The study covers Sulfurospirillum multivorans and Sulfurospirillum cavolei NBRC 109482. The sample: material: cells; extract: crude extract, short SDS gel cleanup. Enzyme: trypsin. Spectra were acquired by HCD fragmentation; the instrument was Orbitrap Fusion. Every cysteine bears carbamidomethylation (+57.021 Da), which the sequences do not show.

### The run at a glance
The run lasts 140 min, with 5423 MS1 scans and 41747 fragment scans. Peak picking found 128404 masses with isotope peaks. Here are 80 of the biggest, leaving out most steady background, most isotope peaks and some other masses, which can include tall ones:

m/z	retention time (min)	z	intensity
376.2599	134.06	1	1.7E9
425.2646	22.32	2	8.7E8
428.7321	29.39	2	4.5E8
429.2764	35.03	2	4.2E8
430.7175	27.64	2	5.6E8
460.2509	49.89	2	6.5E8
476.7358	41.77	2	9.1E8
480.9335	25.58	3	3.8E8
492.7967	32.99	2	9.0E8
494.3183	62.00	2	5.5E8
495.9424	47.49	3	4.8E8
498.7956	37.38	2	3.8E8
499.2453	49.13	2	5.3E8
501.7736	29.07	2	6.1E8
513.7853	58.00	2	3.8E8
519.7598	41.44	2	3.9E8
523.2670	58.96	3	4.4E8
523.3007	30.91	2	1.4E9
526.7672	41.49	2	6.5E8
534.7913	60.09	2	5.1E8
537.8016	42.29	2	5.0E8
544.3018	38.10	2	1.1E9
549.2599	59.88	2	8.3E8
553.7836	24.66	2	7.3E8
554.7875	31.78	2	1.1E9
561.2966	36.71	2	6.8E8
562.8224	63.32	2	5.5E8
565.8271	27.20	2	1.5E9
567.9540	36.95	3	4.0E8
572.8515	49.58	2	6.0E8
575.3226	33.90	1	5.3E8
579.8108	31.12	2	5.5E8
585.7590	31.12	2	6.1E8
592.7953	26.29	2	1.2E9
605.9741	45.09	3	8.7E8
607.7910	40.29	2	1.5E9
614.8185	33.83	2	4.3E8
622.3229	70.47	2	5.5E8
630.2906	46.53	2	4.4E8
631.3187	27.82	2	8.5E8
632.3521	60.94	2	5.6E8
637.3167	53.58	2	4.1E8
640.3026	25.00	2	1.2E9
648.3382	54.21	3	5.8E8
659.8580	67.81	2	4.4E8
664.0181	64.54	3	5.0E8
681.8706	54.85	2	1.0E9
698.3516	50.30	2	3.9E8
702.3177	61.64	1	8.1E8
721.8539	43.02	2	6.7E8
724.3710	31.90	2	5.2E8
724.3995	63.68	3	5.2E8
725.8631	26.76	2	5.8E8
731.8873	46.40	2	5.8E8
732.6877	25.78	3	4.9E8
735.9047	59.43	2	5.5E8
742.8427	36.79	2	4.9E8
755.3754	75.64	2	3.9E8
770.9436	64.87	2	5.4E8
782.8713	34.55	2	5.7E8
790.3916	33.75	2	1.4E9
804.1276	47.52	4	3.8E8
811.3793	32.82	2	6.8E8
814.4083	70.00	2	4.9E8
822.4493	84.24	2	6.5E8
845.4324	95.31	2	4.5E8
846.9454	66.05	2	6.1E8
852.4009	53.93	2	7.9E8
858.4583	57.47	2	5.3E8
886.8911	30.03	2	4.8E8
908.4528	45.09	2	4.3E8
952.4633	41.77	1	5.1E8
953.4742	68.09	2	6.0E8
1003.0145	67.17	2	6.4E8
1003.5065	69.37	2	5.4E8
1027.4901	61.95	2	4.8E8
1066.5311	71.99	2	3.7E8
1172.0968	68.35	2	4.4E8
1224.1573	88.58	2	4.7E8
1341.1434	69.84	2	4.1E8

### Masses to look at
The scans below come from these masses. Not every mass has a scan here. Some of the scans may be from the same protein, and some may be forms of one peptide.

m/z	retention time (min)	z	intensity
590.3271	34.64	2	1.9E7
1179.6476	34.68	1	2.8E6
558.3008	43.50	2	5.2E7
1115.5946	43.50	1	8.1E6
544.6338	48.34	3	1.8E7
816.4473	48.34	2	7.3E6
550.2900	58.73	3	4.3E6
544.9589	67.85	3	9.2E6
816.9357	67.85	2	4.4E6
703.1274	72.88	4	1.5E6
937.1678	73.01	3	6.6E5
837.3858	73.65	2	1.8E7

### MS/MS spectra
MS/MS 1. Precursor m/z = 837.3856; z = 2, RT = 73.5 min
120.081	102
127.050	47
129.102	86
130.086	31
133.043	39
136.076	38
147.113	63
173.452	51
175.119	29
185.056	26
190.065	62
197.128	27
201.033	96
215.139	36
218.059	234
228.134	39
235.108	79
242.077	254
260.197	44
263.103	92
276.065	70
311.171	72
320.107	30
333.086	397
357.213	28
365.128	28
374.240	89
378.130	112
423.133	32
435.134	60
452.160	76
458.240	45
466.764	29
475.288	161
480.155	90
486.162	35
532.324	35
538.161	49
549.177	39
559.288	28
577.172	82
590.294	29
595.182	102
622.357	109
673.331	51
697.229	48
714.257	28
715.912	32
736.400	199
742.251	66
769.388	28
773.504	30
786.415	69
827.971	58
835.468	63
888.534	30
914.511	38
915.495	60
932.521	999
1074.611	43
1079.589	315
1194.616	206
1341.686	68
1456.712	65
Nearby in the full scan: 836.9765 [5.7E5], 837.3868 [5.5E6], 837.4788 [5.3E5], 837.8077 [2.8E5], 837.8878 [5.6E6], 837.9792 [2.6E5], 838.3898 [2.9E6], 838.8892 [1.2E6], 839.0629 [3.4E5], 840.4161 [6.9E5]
Identified fragments: 147.113 y1, 260.197 y2, 374.240 y3, 475.288 y4, 622.357 y5, 736.400 y6, 835.468 y7, 932.521 y8, 466.764 y8^2, 1079.589 y9, 1194.616 y10, 1341.686 y11, 1456.712 y12, 218.059 b2, 333.086 b3, 480.155 b4, 595.182 b5, 742.251 b6, 129.102 y1-18, 130.086 y1-17, 357.213 y3-17, 914.511 y8-18, 915.495 y8-17, 577.172 b5-18, 190.065 a2, 452.160 a4, 714.257 a6, 197.128 int(PV), 228.134 int(NL), 235.108 int(DF-28), 263.103 int(DF), 276.065 int(CD), 311.171 int(PVN), 378.130 int(DFD), 423.133 int(CDF), 458.240 int(FPVN), 538.161 int(CDFD), 559.288 int(PVNFT), 673.331 int(PVNFTN), 120.081 F immonium, 133.043 C(cam) immonium
Assignment: GCDFDFPVNFTNLK 99%

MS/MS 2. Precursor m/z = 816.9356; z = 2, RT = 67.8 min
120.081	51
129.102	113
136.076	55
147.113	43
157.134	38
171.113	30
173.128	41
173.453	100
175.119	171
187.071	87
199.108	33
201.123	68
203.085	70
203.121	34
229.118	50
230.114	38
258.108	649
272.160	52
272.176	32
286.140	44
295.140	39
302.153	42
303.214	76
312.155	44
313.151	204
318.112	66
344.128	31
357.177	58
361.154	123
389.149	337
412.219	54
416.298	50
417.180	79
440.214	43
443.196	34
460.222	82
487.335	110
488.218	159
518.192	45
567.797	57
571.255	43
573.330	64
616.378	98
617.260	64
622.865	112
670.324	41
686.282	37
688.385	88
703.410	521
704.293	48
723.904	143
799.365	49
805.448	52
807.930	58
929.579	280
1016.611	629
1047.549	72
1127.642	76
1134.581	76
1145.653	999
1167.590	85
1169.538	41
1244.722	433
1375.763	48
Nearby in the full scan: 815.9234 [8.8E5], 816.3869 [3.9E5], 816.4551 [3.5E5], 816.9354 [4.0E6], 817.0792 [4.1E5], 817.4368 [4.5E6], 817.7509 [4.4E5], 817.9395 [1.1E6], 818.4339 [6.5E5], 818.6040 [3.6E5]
Identified fragments: 175.119 y1, 303.214 y2, 416.298 y3, 487.335 y4, 616.378 y5, 703.410 y6, 929.579 y8, 1016.611 y9, 1145.653 y10, 573.330 y10^2, 1244.722 y11, 622.865 y11^2, 1375.763 y12, 688.385 y12^2, 723.904 y13^2, 187.071 b2, 258.108 b3, 389.149 b4, 488.218 b5, 617.260 b6, 704.293 b7, 1127.642 y10-18, 686.282 b7-18, 799.365 b8-18, 230.114 a3, 361.154 a4, 460.222 a5, 807.930 precursor-18^2, 173.128 int(SL-28), 201.123 int(SL), 203.085 int(AM), 229.118 int(VE), 302.153 int(AMV), 318.112 int(DAM), 417.180 int(DAMV)
Assignment: ADAMVESLISEAIKR 99%

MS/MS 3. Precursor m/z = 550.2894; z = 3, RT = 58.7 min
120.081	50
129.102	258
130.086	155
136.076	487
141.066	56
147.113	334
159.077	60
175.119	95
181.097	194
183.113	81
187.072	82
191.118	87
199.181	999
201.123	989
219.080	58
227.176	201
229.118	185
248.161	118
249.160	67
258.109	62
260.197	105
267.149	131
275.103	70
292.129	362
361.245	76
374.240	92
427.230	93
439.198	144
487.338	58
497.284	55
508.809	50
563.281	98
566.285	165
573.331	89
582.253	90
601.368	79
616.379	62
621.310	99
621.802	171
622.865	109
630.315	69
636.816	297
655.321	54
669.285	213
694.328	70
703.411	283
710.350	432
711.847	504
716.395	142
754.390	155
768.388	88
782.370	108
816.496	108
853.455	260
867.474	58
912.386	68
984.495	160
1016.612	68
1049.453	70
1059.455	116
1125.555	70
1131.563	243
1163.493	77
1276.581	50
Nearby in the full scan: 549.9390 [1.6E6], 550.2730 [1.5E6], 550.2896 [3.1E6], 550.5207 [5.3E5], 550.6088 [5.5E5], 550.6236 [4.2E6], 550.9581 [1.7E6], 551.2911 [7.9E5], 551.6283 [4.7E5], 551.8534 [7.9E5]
Against scan 2, this peptide measures about 15.99 Da heavier. Recurring here: scan 2's b3, y1, y4, y5, y6, y9, y10^2 and y11^2.
Identified fragments: 175.119 y1, 487.338 y4, 616.379 y5, 703.411 y6, 816.496 y7, 1016.612 y9, 508.809 y9^2, 573.331 y10^2, 622.865 y11^2, 187.072 b2, 258.109 b3, 159.077 a2
Assignment: ADAM(ox)VESLISEAIKR 90%
Another precursor seems to contribute: LIYQFMHDNINLK/3 at m/z 550.29, with 147.113 y1, 227.176 b2, 260.197 y2, 374.240 y3, 601.368 y5, 716.395 y6, 853.455 y7, 984.495 y8, 1131.563 y9

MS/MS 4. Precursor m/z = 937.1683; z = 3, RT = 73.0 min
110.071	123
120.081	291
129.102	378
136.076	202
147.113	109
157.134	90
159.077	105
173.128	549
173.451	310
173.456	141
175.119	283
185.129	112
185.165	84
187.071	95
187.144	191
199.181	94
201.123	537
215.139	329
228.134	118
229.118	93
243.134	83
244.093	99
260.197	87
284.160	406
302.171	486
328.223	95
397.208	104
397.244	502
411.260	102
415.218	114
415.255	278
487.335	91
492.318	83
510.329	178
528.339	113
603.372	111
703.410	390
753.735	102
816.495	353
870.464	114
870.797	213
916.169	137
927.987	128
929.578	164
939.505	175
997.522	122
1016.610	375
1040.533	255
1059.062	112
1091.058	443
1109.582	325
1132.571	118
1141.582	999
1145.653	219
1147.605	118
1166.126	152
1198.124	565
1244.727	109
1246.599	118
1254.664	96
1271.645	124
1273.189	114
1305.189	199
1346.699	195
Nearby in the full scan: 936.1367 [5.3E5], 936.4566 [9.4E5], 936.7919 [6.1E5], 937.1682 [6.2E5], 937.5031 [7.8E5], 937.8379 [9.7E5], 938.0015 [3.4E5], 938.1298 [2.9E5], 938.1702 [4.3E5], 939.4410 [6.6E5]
Relative to scan 3, this peptide measures about 1160.64 Da heavier. Shared peaks include scan 3's y1, y4, y6, y7 and y9.
Identified fragments: 175.119 y1, 487.335 y4, 703.410 y6, 816.495 y7, 929.578 y8, 1016.610 y9, 1145.653 y10, 1244.727 y11, 939.505 y17^2, 1040.533 y19^2, 1091.058 y20^2, 1141.582 y21^2, 1198.124 y22^2, 1254.664 y23^2, 1305.189 y24^2, 870.464 y24^3, 201.123 b2, 302.171 b3, 415.255 b4, 528.339 b5, 1059.062 y20-64^2, 1109.582 y21-64^2, 1132.571 y21-18^2, 1166.126 y22-64^2, 1273.189 y24-64^2, 284.160 b3-18, 397.244 b4-18, 510.329 b5-18, 173.128 a2, 157.134 int(AI-28), 159.077 int(AD-28), 185.129 int(AI), 187.071 int(AD), 187.144 int(TL-28), 215.139 int(TL), 229.118 int(VE), 328.223 int(TLL), 870.797 y24^3 13C
Assignment: TVTLLTTSDTKADAM(ox)VESLISEAIKR 99%

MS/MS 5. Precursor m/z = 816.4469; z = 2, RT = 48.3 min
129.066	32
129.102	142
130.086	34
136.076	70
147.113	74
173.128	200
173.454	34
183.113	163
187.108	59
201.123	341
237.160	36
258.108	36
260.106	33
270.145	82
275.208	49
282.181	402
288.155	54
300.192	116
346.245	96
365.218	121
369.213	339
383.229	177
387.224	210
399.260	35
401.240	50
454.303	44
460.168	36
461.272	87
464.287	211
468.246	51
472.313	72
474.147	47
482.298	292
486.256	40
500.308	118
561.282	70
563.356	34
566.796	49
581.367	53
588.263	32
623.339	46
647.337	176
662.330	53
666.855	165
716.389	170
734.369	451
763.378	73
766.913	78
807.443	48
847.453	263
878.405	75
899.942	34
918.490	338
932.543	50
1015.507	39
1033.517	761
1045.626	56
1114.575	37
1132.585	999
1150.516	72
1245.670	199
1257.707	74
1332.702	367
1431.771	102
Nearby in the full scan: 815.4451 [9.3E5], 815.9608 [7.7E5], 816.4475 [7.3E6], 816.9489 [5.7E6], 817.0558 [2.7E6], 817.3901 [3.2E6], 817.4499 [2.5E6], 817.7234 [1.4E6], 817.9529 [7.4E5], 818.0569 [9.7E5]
Identified fragments: 147.113 y1, 275.208 y2, 346.245 y3, 461.272 y4, 647.337 y6, 734.369 y7, 847.453 y8, 918.490 y9, 1033.517 y10, 1132.585 y11, 566.796 y11^2, 1245.670 y12, 623.339 y12^2, 1332.702 y13, 666.855 y13^2, 1431.771 y14, 716.389 y14^2, 766.913 y15^2, 201.123 b2, 300.192 b3, 387.224 b4, 500.308 b5, 129.102 y1-18, 130.086 y1-17, 1015.507 y10-18, 1114.575 y11-18, 183.113 b2-18, 282.181 b3-18, 369.213 b4-18, 482.298 b5-18, 581.367 b6-18, 173.128 a2, 472.313 a5, 807.443 precursor-18^2, 187.108 int(VS), 270.145 int(TVS-18), 288.155 int(TVS), 399.260 int(VSIV), 401.240 int(TVSI)
Assignment: VTVSIVDAISGEDAKK 99%
Another precursor seems to contribute: AGMYVEPHTLTVGSQDTTGPMTR/3 at m/z 817.06, with 129.066 b2, 260.106 b3, 561.282 y5, 662.330 y6, 763.378 y7, 878.405 y8, 1150.516 y11

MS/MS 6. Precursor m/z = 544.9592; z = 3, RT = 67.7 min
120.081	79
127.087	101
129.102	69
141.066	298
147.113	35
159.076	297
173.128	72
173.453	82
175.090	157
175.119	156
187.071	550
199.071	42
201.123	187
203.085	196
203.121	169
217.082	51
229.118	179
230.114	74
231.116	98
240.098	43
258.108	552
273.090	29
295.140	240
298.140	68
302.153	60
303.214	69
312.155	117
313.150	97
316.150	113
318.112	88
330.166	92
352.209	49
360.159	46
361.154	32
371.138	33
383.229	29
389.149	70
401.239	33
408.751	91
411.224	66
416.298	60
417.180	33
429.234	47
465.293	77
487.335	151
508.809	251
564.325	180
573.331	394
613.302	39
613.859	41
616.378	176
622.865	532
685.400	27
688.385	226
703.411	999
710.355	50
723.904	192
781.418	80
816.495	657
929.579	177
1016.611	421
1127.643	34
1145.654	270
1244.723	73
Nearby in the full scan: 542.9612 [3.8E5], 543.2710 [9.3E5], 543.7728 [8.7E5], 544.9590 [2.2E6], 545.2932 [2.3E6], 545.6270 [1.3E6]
Same neutral mass as scan 2, at another charge and at about the same time. Recurring here: that scan's y8, y9, y10, y10^2, y11, y11^2, y12^2 and y13^2.
Identified fragments: 175.119 y1, 303.214 y2, 416.298 y3, 487.335 y4, 616.378 y5, 703.411 y6, 352.209 y6^2, 816.495 y7, 408.751 y7^2, 929.579 y8, 465.293 y8^2, 1016.611 y9, 508.809 y9^2, 1145.654 y10, 573.331 y10^2, 1244.723 y11, 622.865 y11^2, 688.385 y12^2, 723.904 y13^2, 781.418 y14^2, 187.071 b2, 258.108 b3, 389.149 b4, 685.400 y6-18, 1127.643 y10-18, 564.325 y10-18^2, 613.859 y11-18^2, 240.098 b3-18, 371.138 b4-18, 159.076 a2, 230.114 a3, 361.154 a4, 173.128 int(SL-28), 175.090 int(AM-28), 199.071 int(ES-18), 201.123 int(SL), 203.085 int(AM), 203.121 int(MV-28), 217.082 int(ES), 229.118 int(VE), 231.116 int(MV), 298.140 int(VES-18), 302.153 int(AMV), 312.155 int(ESL-18), 316.150 int(VES), 318.112 int(DAM), 330.166 int(ESL), 360.159 int(MVE), 401.239 int(SLIS), 417.180 int(DAMV), 429.234 int(VESL)
Assignment: ADAMVESLISEAIKR 99%

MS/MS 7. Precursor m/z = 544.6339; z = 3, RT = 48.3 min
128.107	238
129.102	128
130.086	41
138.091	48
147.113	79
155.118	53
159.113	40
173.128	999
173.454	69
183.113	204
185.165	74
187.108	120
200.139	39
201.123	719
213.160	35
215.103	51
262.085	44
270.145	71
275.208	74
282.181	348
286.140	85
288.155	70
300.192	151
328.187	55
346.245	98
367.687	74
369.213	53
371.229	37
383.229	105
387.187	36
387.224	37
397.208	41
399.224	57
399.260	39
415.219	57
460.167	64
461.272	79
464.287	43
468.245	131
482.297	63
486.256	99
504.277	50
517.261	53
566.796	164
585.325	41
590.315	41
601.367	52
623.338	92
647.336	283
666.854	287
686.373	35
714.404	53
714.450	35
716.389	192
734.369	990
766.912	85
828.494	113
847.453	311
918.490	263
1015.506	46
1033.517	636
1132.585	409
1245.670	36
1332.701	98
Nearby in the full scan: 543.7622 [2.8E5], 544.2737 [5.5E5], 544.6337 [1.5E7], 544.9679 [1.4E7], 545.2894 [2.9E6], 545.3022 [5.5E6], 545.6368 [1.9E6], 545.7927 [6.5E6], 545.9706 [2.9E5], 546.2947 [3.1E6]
The same neutral mass as scan 5, at another charge and at about the same time. Shared peaks include scan 5's y11, y11^2, y12, y12^2, y13, y13^2, y14^2 and y15^2.
Identified fragments: 147.113 y1, 275.208 y2, 346.245 y3, 461.272 y4, 590.315 y5, 647.336 y6, 734.369 y7, 367.687 y7^2, 847.453 y8, 918.490 y9, 1033.517 y10, 517.261 y10^2, 1132.585 y11, 566.796 y11^2, 1245.670 y12, 623.338 y12^2, 1332.701 y13, 666.854 y13^2, 716.389 y14^2, 766.912 y15^2, 201.123 b2, 300.192 b3, 387.224 b4, 714.404 b7, 129.102 y1-18, 130.086 y1-17, 1015.506 y10-18, 183.113 b2-18, 282.181 b3-18, 369.213 b4-18, 482.297 b5-18, 173.128 a2, 159.113 int(VS-28), 185.165 int(IV-28), 187.108 int(VS), 200.139 int(AK), 213.160 int(IV), 215.103 int(VD), 270.145 int(TVS-18), 286.140 int(VDA), 288.155 int(TVS), 328.187 int(IVD), 387.187 int(DAIS), 399.224 int(IVDA), 399.260 int(VSIV), 415.219 int(SIVD)
Assignment: VTVSIVDAISGEDAKK 99%

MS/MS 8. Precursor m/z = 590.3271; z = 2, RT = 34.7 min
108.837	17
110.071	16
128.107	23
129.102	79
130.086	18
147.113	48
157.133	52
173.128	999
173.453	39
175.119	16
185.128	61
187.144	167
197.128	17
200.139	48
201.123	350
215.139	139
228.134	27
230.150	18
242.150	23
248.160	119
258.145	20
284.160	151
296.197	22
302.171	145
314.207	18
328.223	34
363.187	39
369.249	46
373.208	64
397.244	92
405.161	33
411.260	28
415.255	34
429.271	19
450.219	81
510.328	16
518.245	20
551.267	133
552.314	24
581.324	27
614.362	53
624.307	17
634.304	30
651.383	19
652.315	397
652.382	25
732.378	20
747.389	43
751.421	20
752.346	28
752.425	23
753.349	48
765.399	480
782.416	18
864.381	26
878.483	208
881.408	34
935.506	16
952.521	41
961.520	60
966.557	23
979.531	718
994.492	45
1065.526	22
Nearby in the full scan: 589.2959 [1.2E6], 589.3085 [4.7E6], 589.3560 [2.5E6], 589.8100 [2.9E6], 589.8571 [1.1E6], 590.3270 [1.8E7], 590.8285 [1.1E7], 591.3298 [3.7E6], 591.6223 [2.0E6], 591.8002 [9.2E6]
Against scan 4, this peptide measures about 1629.84 Da lighter. Recurring here: that scan's b2, b3 and b4.
Identified fragments: 147.113 y1, 248.160 y2, 363.187 y3, 450.219 y4, 551.267 y5, 652.315 y6, 765.399 y7, 878.483 y8, 979.531 y9, 201.123 b2, 302.171 b3, 415.255 b4, 129.102 y1-18, 130.086 y1-17, 230.150 y2-18, 634.304 y6-18, 747.389 y7-18, 961.520 y9-18, 284.160 b3-18, 397.244 b4-18, 510.328 b5-18, 173.128 a2, 581.324 precursor-18^2, 187.144 int(TL-28), 197.128 int(TL-18), 215.139 int(TL), 296.197 int(VTL-18), 314.207 int(VTL), 328.223 int(TLL), 405.161 int(TTSD), 429.271 int(TLLT)
Assignment: TVTLLTTSDTK 99%

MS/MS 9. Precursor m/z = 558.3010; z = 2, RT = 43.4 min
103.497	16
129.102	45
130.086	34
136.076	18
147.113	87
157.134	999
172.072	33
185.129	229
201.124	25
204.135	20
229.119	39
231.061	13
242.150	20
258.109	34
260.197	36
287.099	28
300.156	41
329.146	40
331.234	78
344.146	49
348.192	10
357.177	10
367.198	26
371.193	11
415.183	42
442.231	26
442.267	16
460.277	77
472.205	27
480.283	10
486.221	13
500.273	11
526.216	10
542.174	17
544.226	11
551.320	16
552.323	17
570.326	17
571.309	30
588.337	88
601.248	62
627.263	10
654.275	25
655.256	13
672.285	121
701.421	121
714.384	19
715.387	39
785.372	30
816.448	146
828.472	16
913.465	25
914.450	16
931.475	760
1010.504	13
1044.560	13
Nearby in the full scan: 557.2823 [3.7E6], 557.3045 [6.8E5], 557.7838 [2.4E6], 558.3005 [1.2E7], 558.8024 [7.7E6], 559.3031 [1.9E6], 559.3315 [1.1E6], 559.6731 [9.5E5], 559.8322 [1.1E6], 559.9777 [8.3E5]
Identified fragments: 147.113 y1, 260.197 y2, 331.234 y3, 460.277 y4, 588.337 y5, 701.421 y6, 816.448 y7, 931.475 y8, 1044.560 y9, 185.129 b2, 300.156 b3, 415.183 b4, 785.372 b7, 129.102 y1-18, 130.086 y1-17, 442.267 y4-18, 570.326 y5-18, 571.309 y5-17, 913.465 y8-18, 914.450 y8-17, 157.134 a2, 201.124 int(ID-28), 229.119 int(ID), 231.061 int(DD), 242.150 int(LQ), 258.109 int(QE), 329.146 int(QEA), 344.146 int(IDD), 357.177 int(DLQ), 371.193 int(LQE), 442.231 int(LQEA), 472.205 int(DDLQ), 486.221 int(DLQE)
Assignment: AIDDLQEAIK 99%

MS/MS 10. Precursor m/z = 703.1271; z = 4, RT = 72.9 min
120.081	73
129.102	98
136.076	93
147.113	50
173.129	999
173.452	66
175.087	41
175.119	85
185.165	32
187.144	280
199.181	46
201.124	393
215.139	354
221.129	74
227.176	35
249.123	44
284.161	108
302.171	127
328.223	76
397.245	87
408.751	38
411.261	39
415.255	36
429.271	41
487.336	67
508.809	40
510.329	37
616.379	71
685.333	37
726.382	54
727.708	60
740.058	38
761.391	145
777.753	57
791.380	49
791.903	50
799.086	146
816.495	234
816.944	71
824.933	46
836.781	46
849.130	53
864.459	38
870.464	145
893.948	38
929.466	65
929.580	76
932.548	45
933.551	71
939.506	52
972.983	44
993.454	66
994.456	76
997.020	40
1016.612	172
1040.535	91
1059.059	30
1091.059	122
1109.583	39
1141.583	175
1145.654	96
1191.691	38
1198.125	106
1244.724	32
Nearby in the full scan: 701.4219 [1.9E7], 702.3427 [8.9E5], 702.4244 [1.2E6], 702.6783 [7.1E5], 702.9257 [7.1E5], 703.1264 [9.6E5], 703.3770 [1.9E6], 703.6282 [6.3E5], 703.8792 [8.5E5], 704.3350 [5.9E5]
Same neutral mass as scan 4, at another charge and at about the same time. Shared peaks include that scan's y10, y11, y17^2, y19^2, y20^2, y21^2, y22^2 and y24^3.
Identified fragments: 175.119 y1, 487.336 y4, 616.379 y5, 816.495 y7, 408.751 y7^2, 929.580 y8, 1016.612 y9, 508.809 y9^2, 1145.654 y10, 1244.724 y11, 824.933 y15^2, 939.506 y17^2, 997.020 y18^2, 1040.535 y19^2, 1091.059 y20^2, 727.708 y20^3, 1141.583 y21^2, 761.391 y21^3, 1198.125 y22^2, 799.086 y22^3, 836.781 y23^3, 870.464 y24^3, 201.124 b2, 302.171 b3, 415.255 b4, 1059.059 y20-64^2, 1109.583 y21-64^2, 284.161 b3-18, 397.245 b4-18, 510.329 b5-18, 173.129 a2, 187.144 int(TL-28), 199.181 int(LL-28), 215.139 int(TL), 227.176 int(LL), 328.223 int(TLL), 429.271 int(TLLT)
Assignment: TVTLLTTSDTKADAM(ox)VESLISEAIKR 99%

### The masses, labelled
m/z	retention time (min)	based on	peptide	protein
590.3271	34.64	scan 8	TVTLLTTSDTK	Nucleotide-binding protein SMUL_0145 (A0AA86E162)
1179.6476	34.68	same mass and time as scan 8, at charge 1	TVTLLTTSDTK	Nucleotide-binding protein SMUL_0145 (A0AA86E162)
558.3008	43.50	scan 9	AIDDLQEAIK	Nucleotide-binding protein SMUL_0145 (A0AA86E162)
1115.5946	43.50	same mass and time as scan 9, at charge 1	AIDDLQEAIK	Nucleotide-binding protein SMUL_0145 (A0AA86E162)
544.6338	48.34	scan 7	VTVSIVDAISGEDAKK	Nucleotide-binding protein SMUL_0145 (A0AA86E162)
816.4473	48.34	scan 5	VTVSIVDAISGEDAKK	Nucleotide-binding protein SMUL_0145 (A0AA86E162)
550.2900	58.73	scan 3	ADAM(ox)VESLISEAIKR	Nucleotide-binding protein SMUL_0145 (A0AA86E162)
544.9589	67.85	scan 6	ADAMVESLISEAIKR	Nucleotide-binding protein SMUL_0145 (A0AA86E162)
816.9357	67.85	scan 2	ADAMVESLISEAIKR	Nucleotide-binding protein SMUL_0145 (A0AA86E162)
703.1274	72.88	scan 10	TVTLLTTSDTKADAM(ox)VESLISEAIKR	Nucleotide-binding protein SMUL_0145 (A0AA86E162)
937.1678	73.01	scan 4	TVTLLTTSDTKADAM(ox)VESLISEAIKR	Nucleotide-binding protein SMUL_0145 (A0AA86E162)
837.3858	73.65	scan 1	GCDFDFPVNFTNLK	Nucleotide-binding protein SMUL_0145 (A0AA86E162)

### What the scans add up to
- Scans 1, 2, 3, 4, 5, 6, 7, 8, 9 and 10: 6 peptides of Nucleotide-binding protein SMUL_0145 (SMUL_0145, A0AA86E162). These scans cover residues 50-75, 97-112, 139-148 and 152-165 of its 165 residues.